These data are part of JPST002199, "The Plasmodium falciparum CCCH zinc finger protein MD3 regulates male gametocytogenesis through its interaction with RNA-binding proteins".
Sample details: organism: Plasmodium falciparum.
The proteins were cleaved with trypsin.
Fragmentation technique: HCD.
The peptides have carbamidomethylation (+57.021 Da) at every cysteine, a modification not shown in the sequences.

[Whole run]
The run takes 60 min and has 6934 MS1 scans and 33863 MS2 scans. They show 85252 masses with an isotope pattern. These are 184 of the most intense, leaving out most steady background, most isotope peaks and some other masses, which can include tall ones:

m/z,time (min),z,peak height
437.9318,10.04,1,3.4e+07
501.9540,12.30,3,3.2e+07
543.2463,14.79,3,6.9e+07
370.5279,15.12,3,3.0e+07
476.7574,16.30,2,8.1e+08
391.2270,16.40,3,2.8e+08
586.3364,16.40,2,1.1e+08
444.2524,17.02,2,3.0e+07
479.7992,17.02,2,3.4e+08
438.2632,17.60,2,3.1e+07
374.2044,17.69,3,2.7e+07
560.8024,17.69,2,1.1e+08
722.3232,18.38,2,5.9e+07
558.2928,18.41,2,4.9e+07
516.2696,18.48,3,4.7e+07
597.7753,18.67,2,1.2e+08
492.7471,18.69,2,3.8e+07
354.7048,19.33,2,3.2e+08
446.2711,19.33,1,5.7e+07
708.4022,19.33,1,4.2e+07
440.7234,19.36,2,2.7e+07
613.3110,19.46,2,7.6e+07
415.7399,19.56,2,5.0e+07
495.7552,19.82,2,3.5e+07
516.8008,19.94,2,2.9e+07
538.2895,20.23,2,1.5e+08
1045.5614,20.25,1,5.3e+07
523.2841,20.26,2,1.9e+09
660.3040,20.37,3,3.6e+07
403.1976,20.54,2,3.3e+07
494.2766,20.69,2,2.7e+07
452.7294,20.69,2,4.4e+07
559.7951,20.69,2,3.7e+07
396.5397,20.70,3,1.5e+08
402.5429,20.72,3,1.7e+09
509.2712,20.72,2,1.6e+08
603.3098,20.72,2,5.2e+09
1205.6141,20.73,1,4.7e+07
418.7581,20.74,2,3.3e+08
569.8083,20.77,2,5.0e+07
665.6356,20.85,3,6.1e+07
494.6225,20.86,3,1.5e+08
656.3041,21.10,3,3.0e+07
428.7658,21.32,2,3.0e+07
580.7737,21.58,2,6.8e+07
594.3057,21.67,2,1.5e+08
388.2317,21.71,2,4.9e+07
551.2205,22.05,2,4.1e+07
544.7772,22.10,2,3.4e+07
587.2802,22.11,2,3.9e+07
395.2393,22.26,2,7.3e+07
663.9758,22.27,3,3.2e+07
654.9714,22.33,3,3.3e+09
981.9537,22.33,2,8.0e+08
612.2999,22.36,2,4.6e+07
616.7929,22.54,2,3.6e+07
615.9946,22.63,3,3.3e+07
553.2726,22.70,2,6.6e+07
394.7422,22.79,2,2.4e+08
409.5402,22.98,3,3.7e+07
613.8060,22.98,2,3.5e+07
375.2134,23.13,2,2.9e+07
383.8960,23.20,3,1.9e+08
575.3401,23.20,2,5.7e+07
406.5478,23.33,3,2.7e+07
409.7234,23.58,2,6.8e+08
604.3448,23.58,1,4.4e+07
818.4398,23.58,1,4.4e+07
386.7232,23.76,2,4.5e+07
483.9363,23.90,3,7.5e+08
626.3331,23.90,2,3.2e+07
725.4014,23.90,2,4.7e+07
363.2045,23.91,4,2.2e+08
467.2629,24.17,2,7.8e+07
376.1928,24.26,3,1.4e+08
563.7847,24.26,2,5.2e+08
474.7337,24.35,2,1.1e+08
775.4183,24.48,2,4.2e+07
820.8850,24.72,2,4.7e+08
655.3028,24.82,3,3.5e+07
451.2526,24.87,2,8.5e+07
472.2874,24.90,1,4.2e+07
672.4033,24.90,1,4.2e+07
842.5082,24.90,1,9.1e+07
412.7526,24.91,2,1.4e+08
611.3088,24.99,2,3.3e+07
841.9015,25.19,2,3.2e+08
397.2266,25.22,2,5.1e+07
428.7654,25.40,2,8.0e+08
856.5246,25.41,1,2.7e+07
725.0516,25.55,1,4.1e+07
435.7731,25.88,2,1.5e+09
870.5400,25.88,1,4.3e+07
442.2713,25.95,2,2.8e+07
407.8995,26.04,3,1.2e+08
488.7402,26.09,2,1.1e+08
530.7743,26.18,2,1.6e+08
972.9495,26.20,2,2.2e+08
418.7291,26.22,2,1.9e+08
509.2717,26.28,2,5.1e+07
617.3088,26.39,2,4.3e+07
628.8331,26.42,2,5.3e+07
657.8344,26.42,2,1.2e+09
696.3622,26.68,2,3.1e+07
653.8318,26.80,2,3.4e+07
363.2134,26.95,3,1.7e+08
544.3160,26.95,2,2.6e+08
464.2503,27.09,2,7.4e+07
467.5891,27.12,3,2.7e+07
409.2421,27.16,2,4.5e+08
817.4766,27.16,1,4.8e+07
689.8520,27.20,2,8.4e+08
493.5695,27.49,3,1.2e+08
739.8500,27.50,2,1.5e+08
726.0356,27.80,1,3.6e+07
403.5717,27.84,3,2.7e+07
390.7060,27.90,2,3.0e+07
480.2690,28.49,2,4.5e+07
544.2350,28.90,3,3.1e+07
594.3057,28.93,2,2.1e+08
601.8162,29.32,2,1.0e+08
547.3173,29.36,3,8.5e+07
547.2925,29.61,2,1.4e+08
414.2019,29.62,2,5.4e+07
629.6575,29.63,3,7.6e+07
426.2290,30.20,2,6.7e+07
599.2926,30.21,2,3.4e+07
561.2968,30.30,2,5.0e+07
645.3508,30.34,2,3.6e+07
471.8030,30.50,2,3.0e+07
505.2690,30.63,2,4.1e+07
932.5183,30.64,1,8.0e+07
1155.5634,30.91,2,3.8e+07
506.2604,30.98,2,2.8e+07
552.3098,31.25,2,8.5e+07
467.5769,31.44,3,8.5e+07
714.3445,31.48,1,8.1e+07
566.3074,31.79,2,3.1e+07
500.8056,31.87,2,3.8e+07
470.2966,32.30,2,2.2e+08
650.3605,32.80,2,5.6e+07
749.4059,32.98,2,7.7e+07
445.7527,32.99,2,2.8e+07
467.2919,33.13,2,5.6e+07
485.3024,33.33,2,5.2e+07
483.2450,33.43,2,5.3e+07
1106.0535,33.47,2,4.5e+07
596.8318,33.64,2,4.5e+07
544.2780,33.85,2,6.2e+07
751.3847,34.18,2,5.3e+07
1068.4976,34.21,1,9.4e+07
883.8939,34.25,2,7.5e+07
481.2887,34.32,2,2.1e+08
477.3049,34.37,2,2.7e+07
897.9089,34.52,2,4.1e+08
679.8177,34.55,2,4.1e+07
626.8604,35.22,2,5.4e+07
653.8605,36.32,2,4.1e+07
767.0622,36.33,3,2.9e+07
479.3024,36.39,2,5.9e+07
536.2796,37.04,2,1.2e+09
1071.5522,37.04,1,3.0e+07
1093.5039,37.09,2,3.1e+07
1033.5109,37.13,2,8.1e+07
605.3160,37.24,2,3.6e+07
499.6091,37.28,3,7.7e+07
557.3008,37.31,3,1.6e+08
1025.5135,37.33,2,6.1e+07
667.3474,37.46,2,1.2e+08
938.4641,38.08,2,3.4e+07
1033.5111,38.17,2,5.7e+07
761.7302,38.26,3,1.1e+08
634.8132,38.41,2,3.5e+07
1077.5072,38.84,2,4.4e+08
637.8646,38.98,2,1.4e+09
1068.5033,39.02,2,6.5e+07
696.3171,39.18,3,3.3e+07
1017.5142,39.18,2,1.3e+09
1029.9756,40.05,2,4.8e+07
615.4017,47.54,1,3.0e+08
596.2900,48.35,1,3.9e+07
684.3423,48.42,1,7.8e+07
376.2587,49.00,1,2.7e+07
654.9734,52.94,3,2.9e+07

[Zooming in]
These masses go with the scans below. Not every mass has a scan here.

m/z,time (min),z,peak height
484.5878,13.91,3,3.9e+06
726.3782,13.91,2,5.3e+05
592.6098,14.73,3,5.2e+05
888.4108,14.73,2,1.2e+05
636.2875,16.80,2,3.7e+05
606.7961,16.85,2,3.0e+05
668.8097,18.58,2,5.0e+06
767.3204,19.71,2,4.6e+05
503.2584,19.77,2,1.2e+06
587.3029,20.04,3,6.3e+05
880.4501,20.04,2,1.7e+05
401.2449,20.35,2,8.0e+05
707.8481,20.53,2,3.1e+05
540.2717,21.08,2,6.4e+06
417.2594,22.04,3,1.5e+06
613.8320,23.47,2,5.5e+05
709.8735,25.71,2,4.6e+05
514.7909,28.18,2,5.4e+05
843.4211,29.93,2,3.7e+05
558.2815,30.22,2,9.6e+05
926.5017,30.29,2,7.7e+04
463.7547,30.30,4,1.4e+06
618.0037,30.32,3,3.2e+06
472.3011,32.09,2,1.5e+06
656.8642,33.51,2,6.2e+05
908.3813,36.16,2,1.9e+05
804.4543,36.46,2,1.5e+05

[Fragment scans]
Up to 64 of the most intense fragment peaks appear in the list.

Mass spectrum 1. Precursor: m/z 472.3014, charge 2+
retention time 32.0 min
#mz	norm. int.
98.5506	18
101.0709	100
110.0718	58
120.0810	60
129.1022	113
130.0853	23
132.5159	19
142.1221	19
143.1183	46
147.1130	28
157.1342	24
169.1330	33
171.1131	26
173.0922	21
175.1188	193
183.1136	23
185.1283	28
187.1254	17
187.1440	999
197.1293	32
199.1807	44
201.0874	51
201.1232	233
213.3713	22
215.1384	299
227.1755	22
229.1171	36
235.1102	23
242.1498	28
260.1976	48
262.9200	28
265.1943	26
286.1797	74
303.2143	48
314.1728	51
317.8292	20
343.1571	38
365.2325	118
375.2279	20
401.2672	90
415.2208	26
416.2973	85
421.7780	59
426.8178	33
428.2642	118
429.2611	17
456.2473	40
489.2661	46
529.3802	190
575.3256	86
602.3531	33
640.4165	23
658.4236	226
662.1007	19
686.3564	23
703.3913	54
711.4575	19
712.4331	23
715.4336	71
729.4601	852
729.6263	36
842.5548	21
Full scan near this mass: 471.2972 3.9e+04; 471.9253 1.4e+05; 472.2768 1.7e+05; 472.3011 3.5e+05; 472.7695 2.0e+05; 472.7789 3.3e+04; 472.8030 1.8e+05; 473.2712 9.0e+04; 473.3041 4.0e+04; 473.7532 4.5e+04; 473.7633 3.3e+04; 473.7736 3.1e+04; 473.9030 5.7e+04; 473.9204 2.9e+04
Annotation:
147.1130,y1
260.1976,y2
529.3802,y4
265.1943,y4++
658.4236,y5
729.4601,y6
365.2325,y6++
842.5548,y7
421.7780,y7++
215.1384,b2
286.1797,b3
415.2208,b4
129.1022,y1-H2O
130.0853,y1-NH3
640.4165,y5-H2O
711.4575,y6-H2O
712.4331,y6-NH3
197.1293,b2-H2O
187.1440,a2
157.1342,int. LA-CO
173.0922,int. AE-CO
185.1283,int. LA
199.1807,int. LL-CO
201.0874,int. AE
227.1755,int. LL
314.1728,int. LAE
Suggested sequence: TLAERLLK
Match confidence: 0.75
Alternative assignments: TLAELRLK (0.20)

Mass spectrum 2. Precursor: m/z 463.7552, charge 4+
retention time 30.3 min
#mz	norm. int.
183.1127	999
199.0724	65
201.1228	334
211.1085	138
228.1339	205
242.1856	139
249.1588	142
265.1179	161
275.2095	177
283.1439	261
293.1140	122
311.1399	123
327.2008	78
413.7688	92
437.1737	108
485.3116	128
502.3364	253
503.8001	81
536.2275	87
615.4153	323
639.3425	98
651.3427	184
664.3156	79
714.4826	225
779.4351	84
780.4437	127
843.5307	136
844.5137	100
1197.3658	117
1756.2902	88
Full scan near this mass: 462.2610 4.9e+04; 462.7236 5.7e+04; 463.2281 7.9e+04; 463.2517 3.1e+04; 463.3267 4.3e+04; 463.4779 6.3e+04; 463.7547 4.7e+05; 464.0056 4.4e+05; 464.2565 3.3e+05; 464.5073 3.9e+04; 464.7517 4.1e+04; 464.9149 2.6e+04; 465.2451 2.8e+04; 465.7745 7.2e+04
Annotation:
275.2095,y2
502.3364,y4
615.4153,y5
714.4826,y6
843.5307,y7
503.8001,y8++
485.3116,y4-NH3
211.1085,b2-H2O
201.1228,a2
327.2008,int. VLN
Suggested sequence: EVNNNKFYEVLNLKK
Match confidence: 0.90

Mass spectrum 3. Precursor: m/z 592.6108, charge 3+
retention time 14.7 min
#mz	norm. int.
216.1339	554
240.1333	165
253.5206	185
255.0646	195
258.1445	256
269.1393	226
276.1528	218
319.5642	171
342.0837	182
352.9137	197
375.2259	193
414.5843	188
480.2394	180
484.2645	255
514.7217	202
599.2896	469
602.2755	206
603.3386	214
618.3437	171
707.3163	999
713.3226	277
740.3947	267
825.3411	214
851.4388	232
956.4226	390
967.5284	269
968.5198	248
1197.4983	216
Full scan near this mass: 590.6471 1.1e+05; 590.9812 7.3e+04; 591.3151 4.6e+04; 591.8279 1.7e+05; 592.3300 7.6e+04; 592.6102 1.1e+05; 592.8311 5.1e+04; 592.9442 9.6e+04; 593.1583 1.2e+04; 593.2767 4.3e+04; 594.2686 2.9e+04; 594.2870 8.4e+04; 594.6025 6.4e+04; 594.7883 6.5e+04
Annotation:
276.1528,y2
707.3163,y6
484.2645,b5
599.2896,b6
713.3226,b7
956.4226,b9
258.1445,y2-H2O
602.2755,y5-H2O
825.3411,b8-NH3
Suggested sequence: GRGVNDNENISENTEK
Match confidence: 0.90

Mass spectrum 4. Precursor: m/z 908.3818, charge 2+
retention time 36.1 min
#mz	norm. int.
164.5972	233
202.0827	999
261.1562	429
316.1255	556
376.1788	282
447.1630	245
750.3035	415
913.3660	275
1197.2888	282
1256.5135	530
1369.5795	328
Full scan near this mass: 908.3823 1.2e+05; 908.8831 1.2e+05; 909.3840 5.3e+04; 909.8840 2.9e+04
Annotation:
261.1562,y2
376.1788,y3
750.3035,y6
913.3660,y7
1256.5135,y10
1369.5795,y11
202.0827,b2
316.1255,b3
447.1630,b4
Suggested sequence: NSNMLDDLYNMEDNK
Match confidence: 0.99

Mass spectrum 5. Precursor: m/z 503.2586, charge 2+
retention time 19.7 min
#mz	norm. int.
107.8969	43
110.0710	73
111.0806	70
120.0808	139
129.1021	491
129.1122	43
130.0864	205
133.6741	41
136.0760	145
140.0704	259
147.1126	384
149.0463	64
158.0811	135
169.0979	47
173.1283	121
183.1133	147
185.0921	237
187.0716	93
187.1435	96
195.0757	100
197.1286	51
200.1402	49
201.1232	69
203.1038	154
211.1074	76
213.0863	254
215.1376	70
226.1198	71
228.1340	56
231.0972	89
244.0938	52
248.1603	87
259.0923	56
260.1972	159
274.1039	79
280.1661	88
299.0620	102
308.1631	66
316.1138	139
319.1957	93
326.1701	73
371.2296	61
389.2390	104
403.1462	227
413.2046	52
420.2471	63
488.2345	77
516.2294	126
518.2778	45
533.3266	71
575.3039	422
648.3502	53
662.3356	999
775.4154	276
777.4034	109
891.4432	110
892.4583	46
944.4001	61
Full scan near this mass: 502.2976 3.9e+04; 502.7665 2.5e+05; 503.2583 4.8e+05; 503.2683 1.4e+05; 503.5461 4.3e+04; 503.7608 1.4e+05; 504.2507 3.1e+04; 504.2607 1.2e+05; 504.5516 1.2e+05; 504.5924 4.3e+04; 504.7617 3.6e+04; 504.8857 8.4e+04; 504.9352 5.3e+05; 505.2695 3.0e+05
Annotation:
147.1126,y1
260.1972,y2
389.2390,y3
518.2778,y4
575.3039,y5
662.3356,y6
775.4154,y7
231.0972,b2
488.2345,b5
129.1021,y1-H2O
130.0864,y1-NH3
371.2296,y3-H2O
213.0863,b2-H2O
326.1701,b3-H2O
413.2046,b4-H2O
203.1038,a2
173.1283,int. LS-CO
183.1133,int. LS-H2O
187.0716,int. GE
187.1435,int. TL-CO
197.1286,int. TL-H2O
201.1232,int. LS
215.1376,int. TL
259.0923,int. EE
274.1039,int. SGE
316.1138,int. GEE
403.1462,int. SGEE
Suggested sequence: ETLSGEEIK
Match confidence: 0.99
Probably co-isolated: LNEDLTATK [z=2] - b2 228.1340, y2 248.1603, y3 319.1957, y4 420.2471, y5 533.3266, y7 777.4034, y8 891.4432

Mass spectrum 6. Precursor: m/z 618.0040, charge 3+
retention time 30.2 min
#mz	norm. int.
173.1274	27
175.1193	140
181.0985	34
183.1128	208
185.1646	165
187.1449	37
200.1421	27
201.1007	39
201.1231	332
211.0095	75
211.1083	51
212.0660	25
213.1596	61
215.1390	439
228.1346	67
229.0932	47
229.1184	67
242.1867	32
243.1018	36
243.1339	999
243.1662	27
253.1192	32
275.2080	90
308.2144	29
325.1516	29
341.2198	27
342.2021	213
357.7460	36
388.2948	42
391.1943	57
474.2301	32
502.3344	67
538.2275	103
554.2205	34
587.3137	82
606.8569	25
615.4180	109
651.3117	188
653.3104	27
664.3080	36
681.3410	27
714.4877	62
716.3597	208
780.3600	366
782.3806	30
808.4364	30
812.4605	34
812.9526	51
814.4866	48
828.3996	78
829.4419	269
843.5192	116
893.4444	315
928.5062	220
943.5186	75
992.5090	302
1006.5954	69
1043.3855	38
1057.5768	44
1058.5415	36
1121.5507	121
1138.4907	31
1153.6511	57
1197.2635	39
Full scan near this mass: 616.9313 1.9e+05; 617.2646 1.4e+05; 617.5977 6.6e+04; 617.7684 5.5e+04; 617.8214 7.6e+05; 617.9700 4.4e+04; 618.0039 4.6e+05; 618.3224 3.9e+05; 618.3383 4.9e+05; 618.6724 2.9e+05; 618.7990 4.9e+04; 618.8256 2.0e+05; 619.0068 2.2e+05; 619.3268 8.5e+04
The same neutral mass as scan 2, in a different charge state and at about the same time. Shared peaks include scan 2's y2, y4, y5, y6 and y7.
Annotation:
275.2080,y2
388.2948,y3
502.3344,y4
615.4180,y5
308.2144,y5++
714.4877,y6
357.7460,y6++
843.5192,y7
1006.5954,y8
1153.6511,y9
812.4605,y13++
229.1184,b2
211.1083,b2-H2O
325.1516,b3-H2O
554.2205,b5-NH3
681.3410,b6-H2O
828.3996,b7-H2O
201.1231,a2
Suggested sequence: EVNNNKFYEVLNLKK
Match confidence: 0.99

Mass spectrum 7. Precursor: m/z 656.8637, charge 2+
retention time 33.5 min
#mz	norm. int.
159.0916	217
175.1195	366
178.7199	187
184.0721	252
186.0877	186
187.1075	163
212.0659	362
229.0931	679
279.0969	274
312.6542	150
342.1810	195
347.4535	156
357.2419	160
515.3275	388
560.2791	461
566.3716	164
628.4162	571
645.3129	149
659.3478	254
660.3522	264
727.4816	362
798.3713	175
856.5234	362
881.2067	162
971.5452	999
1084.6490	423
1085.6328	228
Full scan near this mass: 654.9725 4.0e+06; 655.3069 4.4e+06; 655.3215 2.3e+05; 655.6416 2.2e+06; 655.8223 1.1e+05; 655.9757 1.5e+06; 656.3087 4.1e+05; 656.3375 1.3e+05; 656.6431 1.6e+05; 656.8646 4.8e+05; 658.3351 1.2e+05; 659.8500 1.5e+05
Annotation:
175.1195,y1
515.3275,y4
628.4162,y5
727.4816,y6
856.5234,y7
971.5452,y8
1084.6490,y9
229.0931,b2
342.1810,b3
212.0659,b2-NH3
Suggested sequence: NNLDEVIIINR
Match confidence: 0.99

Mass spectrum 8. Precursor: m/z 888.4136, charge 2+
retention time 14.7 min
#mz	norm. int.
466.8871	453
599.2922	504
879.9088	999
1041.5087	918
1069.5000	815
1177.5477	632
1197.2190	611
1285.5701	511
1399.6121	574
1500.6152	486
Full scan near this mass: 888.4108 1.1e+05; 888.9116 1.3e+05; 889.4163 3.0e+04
Annotation:
1177.5477,y10
599.2922,b6
1069.5000,b10
1285.5701,b12
1399.6121,b13
1041.5087,a10
879.9088,p-NH3++
Suggested sequence: GRGVNDNENISENTEK
Match confidence: 0.90

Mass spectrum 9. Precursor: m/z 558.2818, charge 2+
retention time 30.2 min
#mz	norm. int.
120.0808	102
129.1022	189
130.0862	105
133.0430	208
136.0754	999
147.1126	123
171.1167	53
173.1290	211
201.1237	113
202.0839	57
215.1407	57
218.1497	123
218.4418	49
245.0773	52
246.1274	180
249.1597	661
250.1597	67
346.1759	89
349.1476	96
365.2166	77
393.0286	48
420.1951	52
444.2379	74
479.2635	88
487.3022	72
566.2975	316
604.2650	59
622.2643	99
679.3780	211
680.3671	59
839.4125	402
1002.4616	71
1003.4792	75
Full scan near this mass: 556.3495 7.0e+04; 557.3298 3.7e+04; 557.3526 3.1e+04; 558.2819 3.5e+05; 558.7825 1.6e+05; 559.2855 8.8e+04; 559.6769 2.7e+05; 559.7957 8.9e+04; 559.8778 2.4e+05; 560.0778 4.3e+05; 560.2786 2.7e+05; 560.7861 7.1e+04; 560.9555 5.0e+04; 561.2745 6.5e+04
Annotation:
147.1126,y1
218.1497,y2
365.2166,y3
479.2635,y4
566.2975,y5
679.3780,y6
839.4125,y7
1002.4616,y8
129.1022,y1-H2O
130.0862,y1-NH3
201.1237,y2-NH3
249.1597,a2
202.0839,int. SN
349.1476,int. SNF
120.0808,imm F
133.0430,imm C(cam)
136.0754,imm Y
Suggested sequence: LYCISNFAK
Match confidence: 0.99

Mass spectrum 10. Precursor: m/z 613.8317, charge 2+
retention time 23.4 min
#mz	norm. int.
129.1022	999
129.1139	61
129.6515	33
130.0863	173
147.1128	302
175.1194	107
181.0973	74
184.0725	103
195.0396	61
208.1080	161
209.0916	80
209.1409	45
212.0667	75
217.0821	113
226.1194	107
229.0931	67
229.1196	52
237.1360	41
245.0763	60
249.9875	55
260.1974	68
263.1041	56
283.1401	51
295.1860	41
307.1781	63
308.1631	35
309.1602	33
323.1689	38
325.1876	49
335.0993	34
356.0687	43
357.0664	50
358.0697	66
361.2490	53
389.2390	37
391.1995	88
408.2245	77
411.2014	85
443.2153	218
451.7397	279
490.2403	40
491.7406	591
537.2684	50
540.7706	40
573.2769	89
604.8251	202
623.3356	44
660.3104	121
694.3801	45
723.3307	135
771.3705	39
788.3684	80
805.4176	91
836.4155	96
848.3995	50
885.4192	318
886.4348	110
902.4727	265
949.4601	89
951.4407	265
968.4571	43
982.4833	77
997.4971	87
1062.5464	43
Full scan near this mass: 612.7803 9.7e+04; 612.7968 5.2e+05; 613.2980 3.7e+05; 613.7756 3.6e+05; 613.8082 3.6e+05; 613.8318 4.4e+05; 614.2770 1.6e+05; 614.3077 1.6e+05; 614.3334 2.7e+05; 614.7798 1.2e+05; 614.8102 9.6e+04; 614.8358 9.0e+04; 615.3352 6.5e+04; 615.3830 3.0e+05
Annotation:
147.1128,y1
260.1974,y2
361.2490,y3
805.4176,y7
902.4727,y8
451.7397,y8++
226.1194,b2
325.1876,b3
129.1022,y1-H2O
130.0863,y1-NH3
208.1080,b2-H2O
209.0916,b2-NH3
307.1781,b3-H2O
308.1631,b3-NH3
848.3995,b8-H2O
949.4601,b9-H2O
1062.5464,b10-H2O
604.8251,p-H2O++
283.1401,int. PGQ
411.2014,int. PGQQ
Suggested sequence: QPVPGQQMTLK
Match confidence: 0.90
Probably co-isolated: FKDLGEENFK [z=2] - b3 391.1995, y3 408.2245, y4 537.2684, y6 723.3307, y7 836.4155, y8 951.4407

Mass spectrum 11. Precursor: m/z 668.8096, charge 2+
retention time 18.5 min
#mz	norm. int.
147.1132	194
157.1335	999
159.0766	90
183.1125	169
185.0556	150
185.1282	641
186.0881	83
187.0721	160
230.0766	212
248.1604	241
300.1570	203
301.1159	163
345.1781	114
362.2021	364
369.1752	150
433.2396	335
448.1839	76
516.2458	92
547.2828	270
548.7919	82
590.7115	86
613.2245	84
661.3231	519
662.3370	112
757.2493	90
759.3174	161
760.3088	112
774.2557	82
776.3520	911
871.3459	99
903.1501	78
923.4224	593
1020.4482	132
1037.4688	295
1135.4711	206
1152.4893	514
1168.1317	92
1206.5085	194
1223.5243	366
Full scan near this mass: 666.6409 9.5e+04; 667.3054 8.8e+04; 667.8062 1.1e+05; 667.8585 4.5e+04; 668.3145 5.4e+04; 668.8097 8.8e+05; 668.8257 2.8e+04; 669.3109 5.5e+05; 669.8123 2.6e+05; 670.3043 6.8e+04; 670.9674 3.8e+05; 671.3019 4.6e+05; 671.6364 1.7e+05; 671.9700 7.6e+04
Annotation:
147.1132,y1
248.1604,y2
362.2021,y3
433.2396,y4
547.2828,y5
661.3231,y6
776.3520,y7
923.4224,y8
1037.4688,y9
1152.4893,y10
1223.5243,y11
185.1282,b2
300.1570,b3
345.1781,y3-NH3
759.3174,y7-NH3
1020.4482,y9-NH3
1135.4711,y10-NH3
1206.5085,y11-NH3
157.1335,a2
159.0766,int. AD-CO
186.0881,int. NA
187.0721,int. AD
230.0766,int. DN
301.1159,int. ADN
448.1839,int. ADNF
Suggested sequence: IADNFDNNANTK
Match confidence: 0.99

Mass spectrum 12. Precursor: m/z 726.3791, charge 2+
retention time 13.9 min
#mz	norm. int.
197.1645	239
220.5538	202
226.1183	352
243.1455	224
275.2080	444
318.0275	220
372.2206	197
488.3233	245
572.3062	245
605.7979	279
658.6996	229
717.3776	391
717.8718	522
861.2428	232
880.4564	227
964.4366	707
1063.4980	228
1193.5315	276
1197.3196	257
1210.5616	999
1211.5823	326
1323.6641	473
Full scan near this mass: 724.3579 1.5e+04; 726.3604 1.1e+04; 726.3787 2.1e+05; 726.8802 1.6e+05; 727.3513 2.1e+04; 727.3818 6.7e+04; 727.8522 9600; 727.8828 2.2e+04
Annotation:
275.2080,y2
488.3233,y4
717.3776,y6
880.4564,y7
1210.5616,y10
605.7979,y10++
1323.6641,y11
572.3062,b5
964.4366,b8
1063.4980,b9
372.2206,y3-NH3
1193.5315,y10-NH3
717.8718,p-NH3++
243.1455,int. NK
Suggested sequence: KLSQDYNDVNKK
Match confidence: 0.99

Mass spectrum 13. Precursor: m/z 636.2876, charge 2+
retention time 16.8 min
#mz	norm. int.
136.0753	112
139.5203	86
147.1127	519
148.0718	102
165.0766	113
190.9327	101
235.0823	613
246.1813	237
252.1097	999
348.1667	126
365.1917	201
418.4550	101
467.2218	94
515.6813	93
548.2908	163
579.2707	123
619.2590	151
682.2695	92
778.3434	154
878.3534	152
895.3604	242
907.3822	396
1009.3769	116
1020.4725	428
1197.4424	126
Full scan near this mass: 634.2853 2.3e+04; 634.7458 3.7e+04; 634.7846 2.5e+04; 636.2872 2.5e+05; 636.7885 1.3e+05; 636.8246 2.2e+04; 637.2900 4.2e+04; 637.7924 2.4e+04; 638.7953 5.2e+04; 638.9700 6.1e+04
Annotation:
147.1127,y1
246.1813,y2
548.2908,y5
778.3434,y7
907.3822,y8
1020.4725,y9
579.2707,y10++
252.1097,b2
365.1917,b3
895.3604,b8
235.0823,b2-NH3
348.1667,b3-NH3
1009.3769,b9-NH3
Suggested sequence: NHLEDDNGMVK
Match confidence: 0.99

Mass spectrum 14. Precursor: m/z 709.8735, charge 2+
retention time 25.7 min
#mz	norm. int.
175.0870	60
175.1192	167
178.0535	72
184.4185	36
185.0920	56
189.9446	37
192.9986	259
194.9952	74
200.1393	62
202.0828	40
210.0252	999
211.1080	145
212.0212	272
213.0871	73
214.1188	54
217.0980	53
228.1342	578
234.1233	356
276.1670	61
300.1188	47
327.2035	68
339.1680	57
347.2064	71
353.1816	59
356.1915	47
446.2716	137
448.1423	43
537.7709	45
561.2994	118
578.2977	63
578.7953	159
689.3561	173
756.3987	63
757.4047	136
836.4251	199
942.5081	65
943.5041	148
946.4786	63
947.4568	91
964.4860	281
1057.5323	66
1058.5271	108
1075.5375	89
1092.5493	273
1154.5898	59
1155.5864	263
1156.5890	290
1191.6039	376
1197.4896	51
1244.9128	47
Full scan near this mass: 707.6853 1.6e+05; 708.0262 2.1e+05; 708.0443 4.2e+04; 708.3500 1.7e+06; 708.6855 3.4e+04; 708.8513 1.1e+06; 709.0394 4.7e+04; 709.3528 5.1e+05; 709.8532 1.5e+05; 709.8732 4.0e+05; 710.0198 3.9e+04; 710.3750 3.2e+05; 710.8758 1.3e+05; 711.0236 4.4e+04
Annotation:
175.1192,y1
276.1670,y2
347.2064,y3
446.2716,y4
561.2994,y5
689.3561,y6
836.4251,y7
964.4860,y8
1092.5493,y9
1191.6039,y10
228.1342,b2
327.2035,b3
946.4786,y8-H2O
947.4568,y8-NH3
537.7709,y9-H2O++
211.1080,b2-NH3
200.1393,a2
356.1915,int. QVQ
Suggested sequence: VQVQQFQDVATR
Match confidence: 0.99

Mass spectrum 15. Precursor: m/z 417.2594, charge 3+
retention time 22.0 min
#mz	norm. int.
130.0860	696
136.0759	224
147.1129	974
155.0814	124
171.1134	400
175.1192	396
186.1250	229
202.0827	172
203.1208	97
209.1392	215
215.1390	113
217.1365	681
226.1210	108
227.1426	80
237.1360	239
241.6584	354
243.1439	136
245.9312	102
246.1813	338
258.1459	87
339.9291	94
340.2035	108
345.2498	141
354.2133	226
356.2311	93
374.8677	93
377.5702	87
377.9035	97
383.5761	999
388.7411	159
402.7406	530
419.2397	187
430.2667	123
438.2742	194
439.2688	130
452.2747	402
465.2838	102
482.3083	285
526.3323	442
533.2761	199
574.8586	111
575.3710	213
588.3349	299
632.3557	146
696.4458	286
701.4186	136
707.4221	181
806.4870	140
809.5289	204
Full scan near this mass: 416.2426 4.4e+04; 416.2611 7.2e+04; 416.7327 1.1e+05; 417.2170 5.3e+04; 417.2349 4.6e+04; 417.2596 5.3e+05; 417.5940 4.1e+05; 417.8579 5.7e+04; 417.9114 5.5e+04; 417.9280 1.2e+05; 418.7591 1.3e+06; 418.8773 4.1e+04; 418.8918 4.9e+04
Annotation:
147.1129,y1
246.1813,y2
345.2498,y3
482.3083,y4
241.6584,y4++
696.4458,y6
809.5289,y7
526.3323,y10++
574.8586,y11++
383.5761,y11+++
130.0860,y1-NH3
465.2838,y4-NH3
171.1134,a2
243.1439,int. GGK
356.2311,int. GGKL
Suggested sequence: TPGGKLTIHVVK
Match confidence: 0.99

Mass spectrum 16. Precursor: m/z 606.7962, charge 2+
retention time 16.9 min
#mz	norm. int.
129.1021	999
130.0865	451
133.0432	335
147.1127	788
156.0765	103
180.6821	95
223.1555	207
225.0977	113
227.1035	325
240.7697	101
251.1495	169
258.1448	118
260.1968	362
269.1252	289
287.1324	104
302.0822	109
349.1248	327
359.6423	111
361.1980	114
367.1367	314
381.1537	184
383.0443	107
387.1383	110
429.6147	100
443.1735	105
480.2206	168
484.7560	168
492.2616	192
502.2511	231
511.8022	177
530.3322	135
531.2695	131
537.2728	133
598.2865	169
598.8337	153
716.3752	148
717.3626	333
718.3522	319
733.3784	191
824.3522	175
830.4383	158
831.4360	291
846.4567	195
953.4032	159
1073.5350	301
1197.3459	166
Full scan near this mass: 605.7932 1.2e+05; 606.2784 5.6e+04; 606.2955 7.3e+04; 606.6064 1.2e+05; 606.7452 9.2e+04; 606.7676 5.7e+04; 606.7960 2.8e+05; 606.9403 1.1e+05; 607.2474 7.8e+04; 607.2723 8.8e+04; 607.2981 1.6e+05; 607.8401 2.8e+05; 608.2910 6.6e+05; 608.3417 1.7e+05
Annotation:
147.1127,y1
260.1968,y2
733.3784,y6
846.4567,y7
492.2616,y8++
367.1367,b3
480.2206,b4
824.3522,b7
953.4032,b8
129.1021,y1-H2O
130.0865,y1-NH3
349.1248,b3-H2O
598.2865,p-NH3++
Suggested sequence: NDHIQTDEIK
Match confidence: 0.99

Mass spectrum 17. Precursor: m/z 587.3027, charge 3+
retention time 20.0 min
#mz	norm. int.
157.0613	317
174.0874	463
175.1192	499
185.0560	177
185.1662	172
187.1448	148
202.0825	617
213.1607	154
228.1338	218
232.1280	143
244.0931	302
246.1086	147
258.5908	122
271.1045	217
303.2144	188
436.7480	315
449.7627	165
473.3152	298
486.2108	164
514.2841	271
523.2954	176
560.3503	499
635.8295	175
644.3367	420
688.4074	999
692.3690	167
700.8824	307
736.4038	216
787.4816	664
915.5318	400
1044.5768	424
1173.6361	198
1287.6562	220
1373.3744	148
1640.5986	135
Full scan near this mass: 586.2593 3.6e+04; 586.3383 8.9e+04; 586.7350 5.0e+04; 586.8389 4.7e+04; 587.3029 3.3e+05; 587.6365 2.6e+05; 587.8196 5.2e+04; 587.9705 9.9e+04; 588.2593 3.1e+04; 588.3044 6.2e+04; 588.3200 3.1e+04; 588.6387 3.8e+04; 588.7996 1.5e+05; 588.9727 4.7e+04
Annotation:
175.1192,y1
303.2144,y2
473.3152,y4
560.3503,y5
688.4074,y6
787.4816,y7
915.5318,y8
1044.5768,y9
1173.6361,y10
1287.6562,y11
644.3367,y11++
700.8824,y12++
736.4038,y13++
202.0825,b2
449.7627,y8-NH3++
514.2841,y9-NH3++
635.8295,y11-NH3++
692.3690,y12-NH3++
185.0560,b2-NH3
271.1045,b3-H2O
174.0874,a2
228.1338,int. LN
244.0931,int. NE
246.1086,int. SSA
Suggested sequence: NSSALNEEQVQSGIKR
Match confidence: 0.99

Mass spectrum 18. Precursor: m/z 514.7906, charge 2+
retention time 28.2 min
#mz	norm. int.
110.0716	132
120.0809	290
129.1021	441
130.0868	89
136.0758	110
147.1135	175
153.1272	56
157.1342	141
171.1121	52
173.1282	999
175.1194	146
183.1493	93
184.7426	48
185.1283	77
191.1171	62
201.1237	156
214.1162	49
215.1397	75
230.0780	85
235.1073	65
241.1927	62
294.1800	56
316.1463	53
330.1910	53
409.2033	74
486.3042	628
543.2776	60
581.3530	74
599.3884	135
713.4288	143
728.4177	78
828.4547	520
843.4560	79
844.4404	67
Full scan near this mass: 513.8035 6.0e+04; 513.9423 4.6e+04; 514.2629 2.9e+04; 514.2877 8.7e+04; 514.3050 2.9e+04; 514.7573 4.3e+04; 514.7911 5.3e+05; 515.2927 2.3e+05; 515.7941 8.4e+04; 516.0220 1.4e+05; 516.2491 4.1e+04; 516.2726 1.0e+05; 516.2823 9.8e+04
Annotation:
175.1194,y1
486.3042,y4
599.3884,y5
713.4288,y6
828.4547,y7
201.1237,b2
543.2776,b5
173.1282,a2
215.1397,int. IT
230.0780,int. DN
Suggested sequence: SIDNLPITR
Match confidence: 0.99

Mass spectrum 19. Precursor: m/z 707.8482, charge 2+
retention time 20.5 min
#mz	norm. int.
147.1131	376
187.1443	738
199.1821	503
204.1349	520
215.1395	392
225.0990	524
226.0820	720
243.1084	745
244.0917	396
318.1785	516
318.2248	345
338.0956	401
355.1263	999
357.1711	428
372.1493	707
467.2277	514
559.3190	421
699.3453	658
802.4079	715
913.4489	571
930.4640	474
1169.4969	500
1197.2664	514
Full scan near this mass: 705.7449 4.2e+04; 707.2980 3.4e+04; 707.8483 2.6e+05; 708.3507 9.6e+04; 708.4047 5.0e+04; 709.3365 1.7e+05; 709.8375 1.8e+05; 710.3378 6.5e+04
Annotation:
147.1131,y1
204.1349,y2
318.1785,y3
559.3190,y5
802.4079,y7
930.4640,y8
243.1084,b2
372.1493,b3
913.4489,y8-NH3
225.0990,b2-H2O
226.0820,b2-NH3
355.1263,b3-NH3
467.2277,b4-H2O
699.3453,p-NH3++
244.0917,int. NE
Suggested sequence: QNEIQNEIQNGK
Match confidence: 0.99

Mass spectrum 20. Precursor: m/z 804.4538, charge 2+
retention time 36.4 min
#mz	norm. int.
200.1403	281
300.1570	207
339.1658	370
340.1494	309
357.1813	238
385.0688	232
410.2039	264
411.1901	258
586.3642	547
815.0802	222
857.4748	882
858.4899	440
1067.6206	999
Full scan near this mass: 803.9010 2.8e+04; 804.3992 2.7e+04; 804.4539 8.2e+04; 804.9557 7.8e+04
Annotation:
586.3642,y5
857.4748,y8
1067.6206,y10
357.1813,b3
339.1658,b3-H2O
340.1494,b3-NH3
410.2039,b4-H2O
411.1901,b4-NH3
300.1570,int. LDA
Suggested sequence: QLDALPIPSSPTLQK
Match confidence: 0.90

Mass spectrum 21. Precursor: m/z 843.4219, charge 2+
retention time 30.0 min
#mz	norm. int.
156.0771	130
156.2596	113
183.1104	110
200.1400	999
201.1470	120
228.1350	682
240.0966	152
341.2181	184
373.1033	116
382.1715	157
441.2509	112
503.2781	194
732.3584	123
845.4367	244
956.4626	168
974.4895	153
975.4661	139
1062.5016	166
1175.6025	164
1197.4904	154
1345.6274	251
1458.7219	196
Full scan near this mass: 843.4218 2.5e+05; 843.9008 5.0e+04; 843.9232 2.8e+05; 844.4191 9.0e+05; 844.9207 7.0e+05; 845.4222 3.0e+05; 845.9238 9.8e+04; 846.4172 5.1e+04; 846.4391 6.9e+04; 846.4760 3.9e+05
Annotation:
503.2781,y4
732.3584,y6
845.4367,y7
974.4895,y8
1345.6274,y11
1458.7219,y12
228.1350,b2
341.2181,b3
956.4626,y8-H2O
200.1400,a2
Suggested sequence: NILNEQELNDINEK
Match confidence: 0.90

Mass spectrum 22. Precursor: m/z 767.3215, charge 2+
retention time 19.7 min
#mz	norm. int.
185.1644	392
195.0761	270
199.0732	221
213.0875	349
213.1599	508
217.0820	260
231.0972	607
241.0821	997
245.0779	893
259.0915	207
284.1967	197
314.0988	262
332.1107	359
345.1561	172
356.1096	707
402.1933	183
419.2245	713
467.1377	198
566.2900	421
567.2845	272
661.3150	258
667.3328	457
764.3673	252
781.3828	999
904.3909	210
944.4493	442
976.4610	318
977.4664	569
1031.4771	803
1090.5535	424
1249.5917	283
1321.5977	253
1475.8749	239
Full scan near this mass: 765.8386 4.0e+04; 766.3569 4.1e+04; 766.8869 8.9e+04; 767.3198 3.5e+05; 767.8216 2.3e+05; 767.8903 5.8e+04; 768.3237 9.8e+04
Annotation:
419.2245,y4
566.2900,y5
667.3328,y6
781.3828,y7
944.4493,y8
1031.4771,y9
259.0915,b2
402.1933,y4-NH3
241.0821,b2-H2O
356.1096,b3-H2O
231.0972,a2
217.0820,int. ES
245.0779,int. ED
314.0988,int. DES-H2O
332.1107,int. DES
Suggested sequence: EEDESYNTFNGTK
Match confidence: 0.99

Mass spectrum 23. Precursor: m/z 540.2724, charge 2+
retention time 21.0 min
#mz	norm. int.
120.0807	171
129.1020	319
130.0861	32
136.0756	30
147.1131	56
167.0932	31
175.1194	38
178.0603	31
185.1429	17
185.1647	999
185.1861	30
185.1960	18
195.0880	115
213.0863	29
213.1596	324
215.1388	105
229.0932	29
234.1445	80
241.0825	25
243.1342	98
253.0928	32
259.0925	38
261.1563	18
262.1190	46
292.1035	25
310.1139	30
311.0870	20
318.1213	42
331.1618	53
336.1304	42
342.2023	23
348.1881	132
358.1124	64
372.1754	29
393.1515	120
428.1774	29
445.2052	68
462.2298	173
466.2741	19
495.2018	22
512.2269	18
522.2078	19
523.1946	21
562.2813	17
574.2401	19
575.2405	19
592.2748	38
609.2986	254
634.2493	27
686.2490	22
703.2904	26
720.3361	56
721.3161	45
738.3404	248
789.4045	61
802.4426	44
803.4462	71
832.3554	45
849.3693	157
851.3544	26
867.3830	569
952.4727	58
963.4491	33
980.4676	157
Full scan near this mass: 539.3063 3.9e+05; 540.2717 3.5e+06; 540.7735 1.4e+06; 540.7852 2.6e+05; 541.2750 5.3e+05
Annotation:
147.1131,y1
234.1445,y2
348.1881,y3
462.2298,y4
609.2986,y5
738.3404,y6
867.3830,y7
980.4676,y8
213.1596,b2
342.2023,b3
129.1020,y1-H2O
130.0861,y1-NH3
331.1618,y3-NH3
445.2052,y4-NH3
592.2748,y5-NH3
720.3361,y6-H2O
721.3161,y6-NH3
849.3693,y7-H2O
963.4491,y8-NH3
185.1647,a2
215.1388,int. LE-CO
229.0932,int. NN
241.0825,int. EE-H2O
243.1342,int. LE
259.0925,int. EE
262.1190,int. FN
372.1754,int. LEE
120.0807,imm F
Suggested sequence: VLEEFNNSK
Match confidence: 0.99

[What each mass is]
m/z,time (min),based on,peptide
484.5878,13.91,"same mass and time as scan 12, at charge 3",KLSQDYNDVNKK
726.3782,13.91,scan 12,KLSQDYNDVNKK
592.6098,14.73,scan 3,GRGVNDNENISENTEK
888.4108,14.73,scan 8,GRGVNDNENISENTEK
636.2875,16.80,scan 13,NHLEDDNGMVK
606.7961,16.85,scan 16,NDHIQTDEIK
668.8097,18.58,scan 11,IADNFDNNANTK
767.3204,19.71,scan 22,EEDESYNTFNGTK
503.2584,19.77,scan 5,ETLSGEEIK
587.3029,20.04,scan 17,NSSALNEEQVQSGIKR
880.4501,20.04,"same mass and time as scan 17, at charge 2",NSSALNEEQVQSGIKR
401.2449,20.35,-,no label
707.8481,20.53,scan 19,QNEIQNEIQNGK
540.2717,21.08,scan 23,VLEEFNNSK
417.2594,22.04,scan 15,TPGGKLTIHVVK
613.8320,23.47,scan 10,QPVPGQQMTLK
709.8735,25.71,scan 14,VQVQQFQDVATR
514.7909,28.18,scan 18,SIDNLPITR
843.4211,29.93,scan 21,NILNEQELNDINEK
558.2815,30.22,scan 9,LYCISNFAK
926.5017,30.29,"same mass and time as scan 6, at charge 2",EVNNNKFYEVLNLKK
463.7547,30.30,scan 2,EVNNNKFYEVLNLKK
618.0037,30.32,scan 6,EVNNNKFYEVLNLKK
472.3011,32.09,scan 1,TLAERLLK (uncertain)
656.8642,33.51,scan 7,NNLDEVIIINR
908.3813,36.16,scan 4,NSNMLDDLYNMEDNK
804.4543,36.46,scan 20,QLDALPIPSSPTLQK